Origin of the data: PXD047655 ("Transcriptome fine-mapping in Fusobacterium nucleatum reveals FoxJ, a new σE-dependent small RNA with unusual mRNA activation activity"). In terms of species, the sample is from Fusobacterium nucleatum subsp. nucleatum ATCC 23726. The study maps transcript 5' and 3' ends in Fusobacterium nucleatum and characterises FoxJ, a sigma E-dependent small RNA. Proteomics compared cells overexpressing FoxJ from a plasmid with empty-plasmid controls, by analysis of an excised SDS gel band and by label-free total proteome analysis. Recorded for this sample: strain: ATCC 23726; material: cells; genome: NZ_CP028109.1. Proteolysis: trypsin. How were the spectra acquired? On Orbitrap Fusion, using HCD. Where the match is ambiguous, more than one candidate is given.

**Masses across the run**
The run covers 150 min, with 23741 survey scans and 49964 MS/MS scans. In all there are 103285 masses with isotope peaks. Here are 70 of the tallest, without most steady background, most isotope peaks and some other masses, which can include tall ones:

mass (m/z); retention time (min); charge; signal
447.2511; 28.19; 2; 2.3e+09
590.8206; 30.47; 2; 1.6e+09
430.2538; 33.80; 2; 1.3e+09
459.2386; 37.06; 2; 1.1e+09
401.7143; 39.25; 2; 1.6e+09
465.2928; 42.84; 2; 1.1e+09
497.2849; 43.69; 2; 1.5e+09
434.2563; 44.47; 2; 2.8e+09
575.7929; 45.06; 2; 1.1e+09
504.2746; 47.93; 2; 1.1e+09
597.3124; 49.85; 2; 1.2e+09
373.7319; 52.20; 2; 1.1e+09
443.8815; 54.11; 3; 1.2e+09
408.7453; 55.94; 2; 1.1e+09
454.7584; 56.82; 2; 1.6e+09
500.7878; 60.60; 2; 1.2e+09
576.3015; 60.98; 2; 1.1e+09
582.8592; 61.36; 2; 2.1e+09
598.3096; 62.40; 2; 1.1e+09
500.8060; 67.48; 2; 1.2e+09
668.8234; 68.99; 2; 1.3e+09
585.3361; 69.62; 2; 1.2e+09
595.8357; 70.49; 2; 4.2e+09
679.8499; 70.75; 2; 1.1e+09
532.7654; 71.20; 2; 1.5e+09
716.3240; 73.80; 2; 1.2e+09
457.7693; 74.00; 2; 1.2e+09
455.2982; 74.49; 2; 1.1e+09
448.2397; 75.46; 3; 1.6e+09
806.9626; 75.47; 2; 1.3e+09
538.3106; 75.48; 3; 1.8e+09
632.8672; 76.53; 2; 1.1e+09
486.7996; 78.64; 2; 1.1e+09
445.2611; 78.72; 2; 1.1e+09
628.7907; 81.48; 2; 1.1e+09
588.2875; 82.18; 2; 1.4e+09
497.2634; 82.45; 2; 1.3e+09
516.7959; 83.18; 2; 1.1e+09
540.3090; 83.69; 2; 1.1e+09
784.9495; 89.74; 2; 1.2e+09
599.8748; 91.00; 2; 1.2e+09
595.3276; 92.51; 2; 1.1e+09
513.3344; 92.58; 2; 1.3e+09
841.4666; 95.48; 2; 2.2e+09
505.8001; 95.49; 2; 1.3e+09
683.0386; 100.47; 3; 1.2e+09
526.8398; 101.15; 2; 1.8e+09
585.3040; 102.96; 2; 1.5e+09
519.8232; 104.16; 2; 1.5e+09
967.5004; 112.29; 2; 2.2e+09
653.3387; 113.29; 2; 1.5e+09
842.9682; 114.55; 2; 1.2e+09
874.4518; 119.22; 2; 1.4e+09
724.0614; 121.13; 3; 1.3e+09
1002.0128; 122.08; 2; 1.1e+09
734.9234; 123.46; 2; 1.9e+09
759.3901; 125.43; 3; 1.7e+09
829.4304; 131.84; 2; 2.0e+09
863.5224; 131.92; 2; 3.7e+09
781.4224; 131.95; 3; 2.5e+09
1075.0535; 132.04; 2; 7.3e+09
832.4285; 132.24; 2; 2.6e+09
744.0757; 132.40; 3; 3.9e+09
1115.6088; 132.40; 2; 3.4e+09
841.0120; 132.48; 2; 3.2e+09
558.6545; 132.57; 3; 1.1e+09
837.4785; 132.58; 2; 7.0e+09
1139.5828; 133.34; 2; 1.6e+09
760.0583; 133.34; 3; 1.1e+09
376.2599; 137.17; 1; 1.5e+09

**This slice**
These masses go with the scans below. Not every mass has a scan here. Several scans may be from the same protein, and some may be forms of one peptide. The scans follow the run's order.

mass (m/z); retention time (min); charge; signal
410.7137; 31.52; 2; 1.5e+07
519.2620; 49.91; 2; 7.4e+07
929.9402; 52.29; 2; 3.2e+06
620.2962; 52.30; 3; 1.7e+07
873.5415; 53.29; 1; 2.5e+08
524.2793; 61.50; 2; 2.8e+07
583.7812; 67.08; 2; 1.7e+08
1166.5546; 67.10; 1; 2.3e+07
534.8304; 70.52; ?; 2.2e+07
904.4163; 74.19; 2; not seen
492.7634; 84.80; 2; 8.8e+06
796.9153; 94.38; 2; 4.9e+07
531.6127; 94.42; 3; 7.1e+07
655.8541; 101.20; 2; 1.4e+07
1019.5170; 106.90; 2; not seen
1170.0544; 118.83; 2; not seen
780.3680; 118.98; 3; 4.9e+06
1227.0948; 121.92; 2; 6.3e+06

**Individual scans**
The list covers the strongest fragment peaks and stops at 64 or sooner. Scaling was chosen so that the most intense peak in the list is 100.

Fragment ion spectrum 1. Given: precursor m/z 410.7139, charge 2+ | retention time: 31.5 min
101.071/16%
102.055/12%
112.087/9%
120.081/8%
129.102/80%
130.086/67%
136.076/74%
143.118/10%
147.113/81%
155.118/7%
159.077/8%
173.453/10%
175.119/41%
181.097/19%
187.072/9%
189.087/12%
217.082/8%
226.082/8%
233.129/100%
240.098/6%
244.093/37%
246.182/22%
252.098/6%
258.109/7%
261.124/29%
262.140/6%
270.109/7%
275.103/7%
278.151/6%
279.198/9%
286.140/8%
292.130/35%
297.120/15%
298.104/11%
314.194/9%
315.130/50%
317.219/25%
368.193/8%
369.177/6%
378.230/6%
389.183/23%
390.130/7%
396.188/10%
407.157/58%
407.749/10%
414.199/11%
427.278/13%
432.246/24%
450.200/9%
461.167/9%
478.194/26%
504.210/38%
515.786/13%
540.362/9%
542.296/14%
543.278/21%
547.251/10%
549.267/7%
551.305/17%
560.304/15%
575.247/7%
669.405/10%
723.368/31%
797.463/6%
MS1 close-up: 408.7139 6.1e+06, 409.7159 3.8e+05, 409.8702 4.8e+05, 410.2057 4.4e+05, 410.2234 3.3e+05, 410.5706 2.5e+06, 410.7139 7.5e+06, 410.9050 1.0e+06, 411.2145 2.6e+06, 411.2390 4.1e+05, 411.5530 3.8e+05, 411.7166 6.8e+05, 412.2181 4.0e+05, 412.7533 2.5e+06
Ion assignments: Imm-Q at 101.071 | y1-H2O at 129.102 | y1-NH3 at 130.086 | Imm-Y at 136.076 | y1 at 147.113 | DA-CO internal at 159.077 | DA internal at 187.072 | a2 at 233.129 | QD internal at 244.093 | y2 at 246.182 | b2 at 261.124 | DAV internal at 286.140 | YQ internal at 292.130 | QDA internal at 315.130 | y3 at 317.219 | b3 at 389.183 | YQD internal at 407.157 | QDAV internal at 414.199 | y4 at 432.246 | YQDA internal at 478.194 | b4 at 504.210 | y5-H2O at 542.296 | y5-NH3 at 543.278 | a5 at 547.251 | y5 at 560.304 | b5 at 575.247 | y6 at 723.368
Best match: PYQDAVK
Chance of being right: 99%
Source protein: Autotransporter domain-containing protein (C7Y58_04335, A0ABM6TPN3)

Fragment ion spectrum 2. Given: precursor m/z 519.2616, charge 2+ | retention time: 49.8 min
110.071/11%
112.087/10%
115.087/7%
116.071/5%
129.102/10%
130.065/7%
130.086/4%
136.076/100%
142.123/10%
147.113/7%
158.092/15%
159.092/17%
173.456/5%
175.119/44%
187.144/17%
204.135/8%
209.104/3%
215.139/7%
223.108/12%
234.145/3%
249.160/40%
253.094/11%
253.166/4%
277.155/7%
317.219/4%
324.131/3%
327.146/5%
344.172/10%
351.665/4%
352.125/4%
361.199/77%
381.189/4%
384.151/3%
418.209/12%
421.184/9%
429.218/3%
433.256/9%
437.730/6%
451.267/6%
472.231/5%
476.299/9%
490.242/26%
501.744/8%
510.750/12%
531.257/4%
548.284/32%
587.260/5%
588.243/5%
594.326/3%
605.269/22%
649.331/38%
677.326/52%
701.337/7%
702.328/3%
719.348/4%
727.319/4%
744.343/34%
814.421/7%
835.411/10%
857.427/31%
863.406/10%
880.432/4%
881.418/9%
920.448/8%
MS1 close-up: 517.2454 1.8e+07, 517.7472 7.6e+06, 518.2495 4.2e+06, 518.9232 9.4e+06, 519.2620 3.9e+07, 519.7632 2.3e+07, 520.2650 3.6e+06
Ion assignments: Imm-R-NH3 at 112.087 | Imm-Y at 136.076 | y1-NH3 at 158.092 | Imm-W at 159.092 | y1 at 175.119 | a2 at 249.160 | b2 at 277.155 | y2-NH3 at 344.172 | y2 at 361.199 | y5++ at 381.189 | y6-NH3++ at 429.218 | b3 at 433.256 | y6++ at 437.730 | y3-H2O at 472.231 | y3 at 490.242 | precursor-NH3++ at 510.750 | b4-NH3 at 531.257 | b4 at 548.284 | y4-H2O at 587.260 | y4-NH3 at 588.243 | y4 at 605.269 | a5 at 649.331 | b5 at 677.326 | y5-NH3 at 744.343 | a6 at 835.411 | y6-NH3 at 857.427 | b6 at 863.406
Best match: YLRDEWR
Chance of being right: 99%
Source protein: Autotransporter domain-containing protein (C7Y58_04335, A0ABM6TPN3)

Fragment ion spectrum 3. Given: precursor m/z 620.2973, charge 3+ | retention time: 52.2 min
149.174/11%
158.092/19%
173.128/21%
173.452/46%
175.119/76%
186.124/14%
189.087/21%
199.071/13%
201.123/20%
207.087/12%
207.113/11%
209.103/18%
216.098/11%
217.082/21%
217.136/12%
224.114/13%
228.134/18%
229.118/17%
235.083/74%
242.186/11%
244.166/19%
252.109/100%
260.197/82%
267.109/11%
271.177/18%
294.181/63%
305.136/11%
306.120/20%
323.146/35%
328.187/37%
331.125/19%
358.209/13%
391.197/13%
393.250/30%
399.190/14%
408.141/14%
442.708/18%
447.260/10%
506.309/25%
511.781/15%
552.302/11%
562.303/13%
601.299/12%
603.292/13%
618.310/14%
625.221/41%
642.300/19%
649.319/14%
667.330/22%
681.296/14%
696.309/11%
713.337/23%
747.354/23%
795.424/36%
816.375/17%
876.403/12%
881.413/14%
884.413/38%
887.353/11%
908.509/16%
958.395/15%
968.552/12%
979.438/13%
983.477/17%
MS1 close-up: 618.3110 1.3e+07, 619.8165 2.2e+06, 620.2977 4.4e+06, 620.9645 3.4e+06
Ion assignments: a2 at 224.114 | GVA internal at 228.134 | b2-NH3 at 235.083 | y2-H2O at 242.186 | b2 at 252.109 | y2 at 260.197 | b3-H2O at 305.136 | b3-NH3 at 306.120 | b3 at 323.146 | AYGV internal at 391.197 | y7++ at 442.708 | y5 at 618.310 | b6 at 642.300 | b7-NH3 at 696.309 | b7 at 713.337 | y6 at 747.354 | b8 at 876.403 | y7 at 884.413 | y8 at 983.477
Best match: NHAYGVAYVHENEDIK
Chance of being right: 99%
Source protein: Autotransporter domain-containing protein (C7Y58_04335, A0ABM6TPN3)

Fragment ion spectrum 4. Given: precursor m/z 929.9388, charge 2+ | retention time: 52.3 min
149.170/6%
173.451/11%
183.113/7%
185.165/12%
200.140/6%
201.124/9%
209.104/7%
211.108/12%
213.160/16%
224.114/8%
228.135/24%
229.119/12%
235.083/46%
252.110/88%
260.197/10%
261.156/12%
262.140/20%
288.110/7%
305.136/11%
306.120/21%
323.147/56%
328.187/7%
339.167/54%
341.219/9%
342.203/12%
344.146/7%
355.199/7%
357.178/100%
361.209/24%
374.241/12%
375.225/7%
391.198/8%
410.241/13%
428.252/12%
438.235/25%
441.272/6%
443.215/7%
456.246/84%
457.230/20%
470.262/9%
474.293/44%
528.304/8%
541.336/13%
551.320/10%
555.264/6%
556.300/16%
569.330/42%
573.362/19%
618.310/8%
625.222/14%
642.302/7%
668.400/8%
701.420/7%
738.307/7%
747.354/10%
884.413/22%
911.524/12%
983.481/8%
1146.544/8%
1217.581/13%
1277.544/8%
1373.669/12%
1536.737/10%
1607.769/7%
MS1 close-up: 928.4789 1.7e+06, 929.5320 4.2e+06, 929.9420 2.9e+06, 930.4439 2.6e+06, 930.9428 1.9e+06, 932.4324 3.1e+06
The same neutral mass as scan 3, at another charge and at about the same time. Shared peaks include scan 3's b2, b3, b6, y2, y5, y6, y7 and y8.
Ion assignments: a2 at 224.114 | GVA internal at 228.135 | b2-NH3 at 235.083 | b2 at 252.110 | y2 at 260.197 | b3-H2O at 305.136 | b3-NH3 at 306.120 | b3 at 323.147 | y3 at 375.225 | AYGV internal at 391.198 | y5 at 618.310 | b6 at 642.302 | y6 at 747.354 | y7 at 884.413 | y8 at 983.481 | y9 at 1146.544 | y10 at 1217.581 | y12 at 1373.669 | y13 at 1536.737 | y14 at 1607.769
Best match: NHAYGVAYVHENEDIK
Chance of being right: 99%
Source protein: Autotransporter domain-containing protein (C7Y58_04335, A0ABM6TPN3)

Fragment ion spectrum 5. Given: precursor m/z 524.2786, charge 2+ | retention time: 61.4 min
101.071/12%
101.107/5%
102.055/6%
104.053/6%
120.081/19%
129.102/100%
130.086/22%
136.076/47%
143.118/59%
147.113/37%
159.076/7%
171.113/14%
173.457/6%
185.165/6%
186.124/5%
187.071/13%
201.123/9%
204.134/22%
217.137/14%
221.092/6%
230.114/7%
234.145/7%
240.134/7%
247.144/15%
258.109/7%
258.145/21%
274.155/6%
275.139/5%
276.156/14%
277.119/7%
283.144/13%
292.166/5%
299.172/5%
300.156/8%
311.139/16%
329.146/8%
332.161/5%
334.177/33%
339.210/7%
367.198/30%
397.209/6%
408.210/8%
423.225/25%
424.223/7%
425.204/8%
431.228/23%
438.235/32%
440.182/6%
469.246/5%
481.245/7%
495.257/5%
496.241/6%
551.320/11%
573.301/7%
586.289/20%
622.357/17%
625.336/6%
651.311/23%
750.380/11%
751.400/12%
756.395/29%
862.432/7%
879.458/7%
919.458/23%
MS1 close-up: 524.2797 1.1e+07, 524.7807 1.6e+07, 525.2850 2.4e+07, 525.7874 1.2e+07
Ion assignments: a1 at 101.107 | Imm-E at 102.055 | Imm-F at 120.081 | y1-H2O at 129.102 | y1-NH3 at 130.086 | Imm-Y at 136.076 | y1 at 147.113 | y2-H2O at 258.145 | b2-H2O at 274.155 | b2-NH3 at 275.139 | y2 at 276.156 | b2 at 292.166 | b3-NH3 at 332.161 | YGI internal at 334.177 | y3 at 423.225 | IYF internal at 424.223 | YFE internal at 440.182 | GIYF internal at 481.245 | y4 at 586.289 | b5 at 625.336 | y6 at 756.395 | y7 at 919.458
Best match: KYGIYFEK
Chance of being right: 99%
Source protein: Uncharacterized protein (HMPREF0397_1381, D5RDU6)

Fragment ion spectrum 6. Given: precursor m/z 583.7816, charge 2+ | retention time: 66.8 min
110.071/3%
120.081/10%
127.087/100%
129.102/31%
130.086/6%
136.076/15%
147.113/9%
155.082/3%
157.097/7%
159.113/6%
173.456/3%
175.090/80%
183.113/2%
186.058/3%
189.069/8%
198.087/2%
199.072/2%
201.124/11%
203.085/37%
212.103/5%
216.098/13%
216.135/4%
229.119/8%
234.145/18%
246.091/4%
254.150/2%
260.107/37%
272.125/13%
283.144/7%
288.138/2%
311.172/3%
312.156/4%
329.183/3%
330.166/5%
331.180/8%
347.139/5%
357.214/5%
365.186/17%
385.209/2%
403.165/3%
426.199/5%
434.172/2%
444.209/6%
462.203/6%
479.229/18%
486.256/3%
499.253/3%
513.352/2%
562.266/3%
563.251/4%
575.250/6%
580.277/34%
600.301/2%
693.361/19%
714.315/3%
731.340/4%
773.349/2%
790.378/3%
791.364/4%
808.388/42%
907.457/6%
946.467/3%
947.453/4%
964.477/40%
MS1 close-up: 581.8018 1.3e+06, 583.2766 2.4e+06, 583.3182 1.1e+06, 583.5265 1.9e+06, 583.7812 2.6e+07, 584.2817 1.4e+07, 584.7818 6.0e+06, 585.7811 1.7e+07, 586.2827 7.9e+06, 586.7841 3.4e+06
Ion assignments: y1-H2O at 129.102 | y1-NH3 at 130.086 | y1 at 147.113 | GV internal at 157.097 | a2 at 175.090 | MG internal at 189.069 | TN-H2O internal at 198.087 | DI-CO internal at 201.124 | b2 at 203.085 | TN internal at 216.098 | y2-H2O at 216.135 | DI internal at 229.119 | y2 at 234.145 | NM internal at 246.091 | b3 at 260.107 | GVD internal at 272.125 | MGV internal at 288.138 | ITN-H2O internal at 311.172 | DIT-H2O internal at 312.156 | ITN internal at 329.183 | DIT internal at 330.166 | TNM internal at 347.139 | y3 at 365.186 | GVDI internal at 385.209 | MGVD internal at 403.165 | TNMS internal at 434.172 | DITN internal at 444.209 | y4-NH3 at 462.203 | y4 at 479.229 | y5-H2O at 562.266 | y5-NH3 at 563.251 | y5 at 580.277 | y6 at 693.361 | y7-H2O at 790.378 | y7-NH3 at 791.364 | y7 at 808.388 | y8 at 907.457 | y9-H2O at 946.467 | y9-NH3 at 947.453 | y9 at 964.477
Best match: AMGVDITNMSK
Chance of being right: 99%
Source protein: Lactaldehyde reductase domain protein (dhaT, D5RDY5)

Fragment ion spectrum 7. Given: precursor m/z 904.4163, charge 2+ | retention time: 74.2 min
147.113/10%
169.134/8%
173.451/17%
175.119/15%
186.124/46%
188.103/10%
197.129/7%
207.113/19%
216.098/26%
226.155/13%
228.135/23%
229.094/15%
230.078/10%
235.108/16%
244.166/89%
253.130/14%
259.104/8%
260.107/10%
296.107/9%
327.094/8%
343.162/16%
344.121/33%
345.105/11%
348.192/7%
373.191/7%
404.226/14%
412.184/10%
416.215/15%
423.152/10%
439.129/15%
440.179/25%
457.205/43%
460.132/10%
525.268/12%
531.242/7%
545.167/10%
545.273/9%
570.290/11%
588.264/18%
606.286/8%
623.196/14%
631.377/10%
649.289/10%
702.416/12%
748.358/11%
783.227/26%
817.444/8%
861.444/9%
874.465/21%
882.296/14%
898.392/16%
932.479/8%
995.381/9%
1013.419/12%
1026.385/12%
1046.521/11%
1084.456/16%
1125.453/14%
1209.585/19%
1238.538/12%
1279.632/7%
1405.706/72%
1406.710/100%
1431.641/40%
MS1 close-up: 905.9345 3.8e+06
Ion assignments: y1 at 147.113 | y2-H2O at 226.155 | b2 at 228.135 | GN[+0.9840]G internal at 230.078 | y2 at 244.166 | NDI internal at 343.162 | NND internal at 344.121 | DGN[+0.9840]G internal at 345.105 | IVC[+57.0215] internal at 373.191 | y4 at 416.215 | C[+57.0215]YD internal at 439.129 | b4-NH3 at 440.179 | b4 at 457.205 | y5 at 531.242 | b5 at 570.290 | y6 at 588.264 | y9 at 1026.385 | y10 at 1125.453 | y11 at 1238.538
Best match: INNDIIVC[+57.0215]YDGN[+0.9840]GDPK
Chance of being right: 98%
Source protein: Uncharacterized protein (HMPREF0397_1381, D5RDU6)

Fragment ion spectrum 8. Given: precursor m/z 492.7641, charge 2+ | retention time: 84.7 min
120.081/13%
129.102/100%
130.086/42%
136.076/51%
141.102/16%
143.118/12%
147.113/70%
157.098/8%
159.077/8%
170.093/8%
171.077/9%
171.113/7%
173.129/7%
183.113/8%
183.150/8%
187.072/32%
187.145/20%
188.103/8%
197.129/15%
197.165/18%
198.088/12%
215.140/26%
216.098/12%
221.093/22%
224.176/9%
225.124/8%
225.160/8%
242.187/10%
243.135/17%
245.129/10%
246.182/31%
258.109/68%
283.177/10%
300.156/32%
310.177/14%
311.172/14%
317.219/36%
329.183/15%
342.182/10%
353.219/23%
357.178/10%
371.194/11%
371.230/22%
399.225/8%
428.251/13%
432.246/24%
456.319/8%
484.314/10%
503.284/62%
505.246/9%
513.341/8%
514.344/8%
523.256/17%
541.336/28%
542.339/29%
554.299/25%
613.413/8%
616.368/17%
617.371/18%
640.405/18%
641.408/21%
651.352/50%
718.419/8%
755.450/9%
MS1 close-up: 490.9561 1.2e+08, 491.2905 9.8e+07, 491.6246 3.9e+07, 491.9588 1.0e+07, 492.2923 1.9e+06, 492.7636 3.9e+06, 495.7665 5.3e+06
Ion assignments: Imm-F at 120.081 | y1-H2O at 129.102 | y1-NH3 at 130.086 | Imm-Y at 136.076 | y1 at 147.113 | b2 at 221.093 | y2 at 310.177 | PPF internal at 342.182 | PPFY internal at 505.246 | y4 at 554.299 | y5 at 651.352
Best match: YGLPPFYK
Chance of being right: 99%
Source protein: Uncharacterized protein (HMPREF0397_1381, D5RDU6)

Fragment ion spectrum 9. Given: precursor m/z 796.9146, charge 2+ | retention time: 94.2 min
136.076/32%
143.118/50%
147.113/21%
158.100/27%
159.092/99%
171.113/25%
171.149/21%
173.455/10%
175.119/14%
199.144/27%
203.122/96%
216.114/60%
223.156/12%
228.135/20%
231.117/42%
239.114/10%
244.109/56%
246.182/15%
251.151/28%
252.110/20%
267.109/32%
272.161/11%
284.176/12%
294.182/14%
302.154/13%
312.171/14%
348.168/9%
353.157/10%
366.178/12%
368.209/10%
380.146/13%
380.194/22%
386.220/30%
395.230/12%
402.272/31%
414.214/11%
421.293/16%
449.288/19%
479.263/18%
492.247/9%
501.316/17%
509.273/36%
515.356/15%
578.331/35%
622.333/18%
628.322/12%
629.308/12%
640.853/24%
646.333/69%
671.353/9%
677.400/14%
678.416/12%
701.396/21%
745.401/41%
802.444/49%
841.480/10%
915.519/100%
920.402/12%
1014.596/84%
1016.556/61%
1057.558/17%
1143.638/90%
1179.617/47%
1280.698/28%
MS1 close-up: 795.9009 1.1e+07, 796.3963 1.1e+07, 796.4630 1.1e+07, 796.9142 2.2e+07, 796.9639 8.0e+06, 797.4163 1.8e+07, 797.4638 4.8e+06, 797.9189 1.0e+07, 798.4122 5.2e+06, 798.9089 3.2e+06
Ion assignments: Imm-Y at 136.076 | a2 at 143.118 | y1 at 147.113 | Imm-W at 159.092 | b2 at 171.113 | b3 at 228.135 | TGI internal at 272.161 | y2 at 294.182 | HNT internal at 353.157 | a4 at 386.220 | y3 at 395.230 | b4 at 414.214 | y4-NH3 at 492.247 | y4 at 509.273 | y5-H2O at 628.322 | y5-NH3 at 629.308 | y5 at 646.333 | y6 at 745.401 | y9 at 1016.556 | y10 at 1179.617
Best match: GIGWYTGIVHNTFK
Chance of being right: 99%
Source protein: Autotransporter domain-containing protein (C7Y58_04335, A0ABM6TPN3)
Probably co-isolated: MVATMSEYYIGVVK (2+, m/z 795.90): b2 at 231.117 | y2 at 246.182 | b3 at 302.154 | y4 at 402.272 | y5 at 515.356 | y6 at 678.416 | y7 at 841.480 | y9 at 1057.558

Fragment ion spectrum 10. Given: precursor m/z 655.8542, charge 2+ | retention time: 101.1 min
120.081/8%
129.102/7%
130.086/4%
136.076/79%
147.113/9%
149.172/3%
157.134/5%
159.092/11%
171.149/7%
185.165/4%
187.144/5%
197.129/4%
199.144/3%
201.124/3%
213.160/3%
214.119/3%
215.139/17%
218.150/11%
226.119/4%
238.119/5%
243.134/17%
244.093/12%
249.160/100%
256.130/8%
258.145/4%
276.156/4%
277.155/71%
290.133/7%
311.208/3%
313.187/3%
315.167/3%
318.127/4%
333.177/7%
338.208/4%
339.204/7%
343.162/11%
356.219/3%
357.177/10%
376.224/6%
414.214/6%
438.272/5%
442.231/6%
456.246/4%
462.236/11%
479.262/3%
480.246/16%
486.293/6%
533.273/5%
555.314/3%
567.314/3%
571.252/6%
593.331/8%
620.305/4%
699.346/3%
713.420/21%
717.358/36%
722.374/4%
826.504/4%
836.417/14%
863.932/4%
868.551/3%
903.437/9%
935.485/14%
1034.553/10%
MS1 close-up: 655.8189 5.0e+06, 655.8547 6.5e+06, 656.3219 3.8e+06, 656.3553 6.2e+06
Ion assignments: Imm-F at 120.081 | y1-H2O at 129.102 | y1-NH3 at 130.086 | Imm-Y at 136.076 | y1 at 147.113 | VV-CO internal at 171.149 | LV-CO internal at 185.165 | VV internal at 199.144 | y2-NH3 at 201.124 | LV internal at 213.160 | EI-CO internal at 215.139 | y2 at 218.150 | EI internal at 243.134 | a2 at 249.160 | b2 at 277.155 | y3-NH3 at 315.167 | b3 at 376.224 | y4-NH3 at 462.236 | y4 at 479.262 | y7 at 836.417 | y8 at 935.485 | y9 at 1034.553
Best match: YLVVDEIFNAK
Chance of being right: 99%
Source protein: Autotransporter domain-containing protein (C7Y58_04335, A0ABM6TPN3)

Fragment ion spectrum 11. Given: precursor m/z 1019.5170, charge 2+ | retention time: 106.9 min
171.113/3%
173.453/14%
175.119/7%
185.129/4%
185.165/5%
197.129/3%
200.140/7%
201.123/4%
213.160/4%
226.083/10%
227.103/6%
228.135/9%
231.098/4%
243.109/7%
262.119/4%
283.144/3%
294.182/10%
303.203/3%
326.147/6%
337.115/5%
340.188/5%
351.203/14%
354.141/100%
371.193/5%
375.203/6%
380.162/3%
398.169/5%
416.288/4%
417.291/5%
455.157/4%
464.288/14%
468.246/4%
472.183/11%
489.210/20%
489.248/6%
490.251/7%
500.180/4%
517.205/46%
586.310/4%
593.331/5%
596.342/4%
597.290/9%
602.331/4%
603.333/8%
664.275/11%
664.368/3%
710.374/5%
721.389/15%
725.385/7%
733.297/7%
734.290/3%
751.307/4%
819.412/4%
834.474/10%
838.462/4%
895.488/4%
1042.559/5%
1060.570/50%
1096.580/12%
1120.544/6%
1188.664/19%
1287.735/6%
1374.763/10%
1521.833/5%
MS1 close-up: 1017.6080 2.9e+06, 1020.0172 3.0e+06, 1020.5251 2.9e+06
Ion assignments: IG internal at 171.113 | b2 at 226.083 | PE internal at 227.103 | NQ internal at 243.109 | y2 at 294.182 | a3 at 326.147 | b3-NH3 at 337.115 | PEI internal at 340.188 | y3 at 351.203 | b3 at 354.141 | EIGA internal at 371.193 | YFS-H2O internal at 380.162 | YFS internal at 398.169 | y4 at 464.288 | PEIGA internal at 468.246 | a4 at 489.210 | b4-NH3 at 500.180 | b4 at 517.205 | y5 at 593.331 | PEIGAE internal at 597.290 | b5 at 664.275 | y6 at 664.368 | y7 at 721.389 | b6-H2O at 733.297 | b6 at 751.307 | y8 at 834.474 | y10-H2O at 1042.559 | y10 at 1060.570 | y11 at 1188.664 | y12 at 1287.735 | y13 at 1374.763 | y14 at 1521.833
Best match: [-17.0265]-QNQYFSVKPEIGAELGFK
Chance of being right: 99%
Source protein: Autotransporter domain-containing protein (C7Y58_04335, A0ABM6TPN3)

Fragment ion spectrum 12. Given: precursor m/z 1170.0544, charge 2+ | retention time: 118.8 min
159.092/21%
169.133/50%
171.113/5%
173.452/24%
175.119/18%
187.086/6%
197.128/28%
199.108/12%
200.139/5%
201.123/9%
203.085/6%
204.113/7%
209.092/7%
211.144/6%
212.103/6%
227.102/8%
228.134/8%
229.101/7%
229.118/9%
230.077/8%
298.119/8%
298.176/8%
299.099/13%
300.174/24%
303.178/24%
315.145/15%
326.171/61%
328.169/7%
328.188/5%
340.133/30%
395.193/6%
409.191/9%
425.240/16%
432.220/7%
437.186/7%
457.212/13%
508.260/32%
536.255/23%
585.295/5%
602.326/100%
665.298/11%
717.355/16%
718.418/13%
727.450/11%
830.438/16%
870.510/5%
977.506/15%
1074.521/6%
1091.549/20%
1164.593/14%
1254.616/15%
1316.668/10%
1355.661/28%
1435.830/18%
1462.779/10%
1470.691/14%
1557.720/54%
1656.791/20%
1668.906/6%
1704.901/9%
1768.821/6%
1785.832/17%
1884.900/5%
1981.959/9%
Ion assignments: PV-CO internal at 169.133 | GL internal at 171.113 | y1 at 175.119 | PV internal at 197.128 | a2 at 199.108 | VE-CO internal at 201.123 | b2-H2O at 209.092 | b2 at 227.102 | PM internal at 229.101 | VE internal at 229.118 | y2 at 303.178 | PVE internal at 326.171 | MPV internal at 328.169 | VEV internal at 328.188 | b3-H2O at 340.133 | PVEV internal at 425.240 | y3 at 432.220 | b4-H2O at 437.186 | MPVE internal at 457.212 | b5-H2O at 536.255 | y5-NH3 at 585.295 | y5 at 602.326 | b6-H2O at 665.298 | y6 at 717.355 | y7 at 830.438 | y8 at 977.506 | y9-NH3 at 1074.521 | y9 at 1091.549 | y10 at 1254.616 | y11 at 1355.661 | y12 at 1470.691 | y13 at 1557.720 | y14 at 1656.791 | y15 at 1785.832 | y16 at 1884.900 | y17 at 1981.959
Best match: EPMPVEVSDTYNFLDGLEQR
Chance of being right: 90%
Source protein: Autotransporter domain-containing protein (C7Y58_04335, A0ABM6TPN3)

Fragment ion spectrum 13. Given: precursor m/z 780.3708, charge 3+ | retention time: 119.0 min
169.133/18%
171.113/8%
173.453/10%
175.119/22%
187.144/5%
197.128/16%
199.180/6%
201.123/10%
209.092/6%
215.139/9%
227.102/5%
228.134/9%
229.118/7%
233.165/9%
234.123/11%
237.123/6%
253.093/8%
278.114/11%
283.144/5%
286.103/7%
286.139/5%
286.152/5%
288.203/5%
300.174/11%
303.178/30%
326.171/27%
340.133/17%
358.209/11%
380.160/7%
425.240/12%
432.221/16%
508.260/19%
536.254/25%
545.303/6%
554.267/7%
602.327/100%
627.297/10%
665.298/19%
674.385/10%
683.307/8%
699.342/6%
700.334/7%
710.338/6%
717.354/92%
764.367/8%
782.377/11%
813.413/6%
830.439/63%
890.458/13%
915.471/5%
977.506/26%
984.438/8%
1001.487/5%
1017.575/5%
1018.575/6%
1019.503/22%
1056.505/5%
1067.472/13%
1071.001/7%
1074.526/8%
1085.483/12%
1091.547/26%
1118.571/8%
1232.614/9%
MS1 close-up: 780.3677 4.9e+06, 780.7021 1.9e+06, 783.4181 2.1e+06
Same neutral mass as scan 12, in a different charge state and at about the same time. The peaks in common include scan 12's y1, y2, y3, y5, y6, y7, y8 and y9.
Ion assignments: PV-CO internal at 169.133 | GL internal at 171.113 | y1 at 175.119 | PV internal at 197.128 | VE-CO internal at 201.123 | b2-H2O at 209.092 | b2 at 227.102 | VE internal at 229.118 | YN internal at 278.114 | LDG internal at 286.139 | y2-NH3 at 286.152 | y2 at 303.178 | PVE internal at 326.171 | b3-H2O at 340.133 | PVEV internal at 425.240 | y3 at 432.221 | b5-H2O at 536.254 | y4 at 545.303 | b5 at 554.267 | y5 at 602.327 | PVEVSD internal at 627.297 | b6-H2O at 665.298 | b6 at 683.307 | y6-H2O at 699.342 | y6-NH3 at 700.334 | y6 at 717.354 | b7-H2O at 764.367 | b7 at 782.377 | y7-NH3 at 813.413 | y7 at 830.439 | y8 at 977.506 | b9 at 984.438 | b10-H2O at 1067.472 | y9-NH3 at 1074.526 | b10 at 1085.483 | y9 at 1091.547
Best match: EPMPVEVSDTYNFLDGLEQR
Chance of being right: 99%
Source protein: Autotransporter domain-containing protein (C7Y58_04335, A0ABM6TPN3)

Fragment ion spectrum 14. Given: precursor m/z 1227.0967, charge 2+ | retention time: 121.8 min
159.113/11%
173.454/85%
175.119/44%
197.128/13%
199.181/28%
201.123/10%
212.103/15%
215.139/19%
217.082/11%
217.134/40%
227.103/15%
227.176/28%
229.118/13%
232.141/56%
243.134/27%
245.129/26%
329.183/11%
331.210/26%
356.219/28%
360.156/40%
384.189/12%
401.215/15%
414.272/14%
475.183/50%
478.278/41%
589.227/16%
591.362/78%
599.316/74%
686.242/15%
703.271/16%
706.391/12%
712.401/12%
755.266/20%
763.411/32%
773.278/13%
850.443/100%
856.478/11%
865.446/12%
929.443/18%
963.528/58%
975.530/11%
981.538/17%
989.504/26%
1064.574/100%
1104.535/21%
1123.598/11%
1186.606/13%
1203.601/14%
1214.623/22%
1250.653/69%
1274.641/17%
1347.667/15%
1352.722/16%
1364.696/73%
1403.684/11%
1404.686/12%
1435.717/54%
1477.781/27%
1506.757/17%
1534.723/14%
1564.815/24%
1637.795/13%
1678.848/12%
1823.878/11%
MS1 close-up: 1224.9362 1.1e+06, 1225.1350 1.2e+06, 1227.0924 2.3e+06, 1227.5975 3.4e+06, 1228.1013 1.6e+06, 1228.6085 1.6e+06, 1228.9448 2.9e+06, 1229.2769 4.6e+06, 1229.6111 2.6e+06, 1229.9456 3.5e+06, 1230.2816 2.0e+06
Ion assignments: a2 at 159.113 | y1 at 175.119 | VP internal at 197.128 | SL internal at 201.123 | TI internal at 215.139 | PF-CO internal at 217.134 | DI internal at 229.118 | y2 at 232.141 | PF internal at 245.129 | y3 at 331.210 | PFD internal at 360.156 | PFDD internal at 475.183 | y4 at 478.278 | PFDDN internal at 589.227 | y5 at 591.362 | PFDDNN internal at 703.271 | y6 at 706.391 | y7 at 763.411 | y8 at 850.443 | y9 at 963.528 | y10 at 1064.574 | y11 at 1250.653 | y12-NH3 at 1347.667 | y12 at 1364.696 | y13 at 1477.781 | y14 at 1564.815 | y15 at 1678.848
Best match: SVPFDDNNSLNWTISGDIFVGR
Chance of being right: 99%
Source protein: Autotransporter domain-containing protein (C7Y58_04335, A0ABM6TPN3)

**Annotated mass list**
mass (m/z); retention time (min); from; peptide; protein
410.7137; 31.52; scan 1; PYQDAVK; Autotransporter domain-containing protein (A0ABM6TPN3)
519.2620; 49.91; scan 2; YLRDEWR; Autotransporter domain-containing protein (A0ABM6TPN3)
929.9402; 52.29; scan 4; NHAYGVAYVHENEDIK; Autotransporter domain-containing protein (A0ABM6TPN3)
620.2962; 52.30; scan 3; NHAYGVAYVHENEDIK; Autotransporter domain-containing protein (A0ABM6TPN3)
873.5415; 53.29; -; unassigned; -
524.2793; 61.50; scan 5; KYGIYFEK; Uncharacterized protein (D5RDU6)
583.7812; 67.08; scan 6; AMGVDITNMSK; dhaT
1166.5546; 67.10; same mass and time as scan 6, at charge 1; AMGVDITNMSK; dhaT
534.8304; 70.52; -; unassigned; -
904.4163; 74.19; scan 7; INNDIIVC[+57.0215]YDGN[+0.9840]GDPK; Uncharacterized protein (D5RDU6)
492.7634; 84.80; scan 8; YGLPPFYK; Uncharacterized protein (D5RDU6)
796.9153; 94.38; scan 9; GIGWYTGIVHNTFK; Autotransporter domain-containing protein (A0ABM6TPN3)
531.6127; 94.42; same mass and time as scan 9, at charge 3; GIGWYTGIVHNTFK; Autotransporter domain-containing protein (A0ABM6TPN3)
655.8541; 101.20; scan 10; YLVVDEIFNAK; Autotransporter domain-containing protein (A0ABM6TPN3)
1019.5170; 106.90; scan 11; [-17.0265]-QNQYFSVKPEIGAELGFK; Autotransporter domain-containing protein (A0ABM6TPN3)
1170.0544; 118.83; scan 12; EPMPVEVSDTYNFLDGLEQR; Autotransporter domain-containing protein (A0ABM6TPN3)
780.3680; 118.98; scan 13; EPMPVEVSDTYNFLDGLEQR; Autotransporter domain-containing protein (A0ABM6TPN3)
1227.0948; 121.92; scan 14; SVPFDDNNSLNWTISGDIFVGR; Autotransporter domain-containing protein (A0ABM6TPN3)

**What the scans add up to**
- Scans 1, 2, 3, 4, 9, 10, 11, 12, 13 and 14: 8 peptides of Autotransporter domain-containing protein (C7Y58_04335, A0ABM6TPN3). These scans cover residues 1685-1691, 1736-1755, 1815-1821, 1851-1866, 1870-1883, 1904-1925, 1932-1942 and 1997-2014 of its 2105 residues.
- Scans 5, 7 and 8: 3 peptides of Uncharacterized protein (HMPREF0397_1381, D5RDU6). These scans cover residues 27-50 and 96-103 of its 139 residues.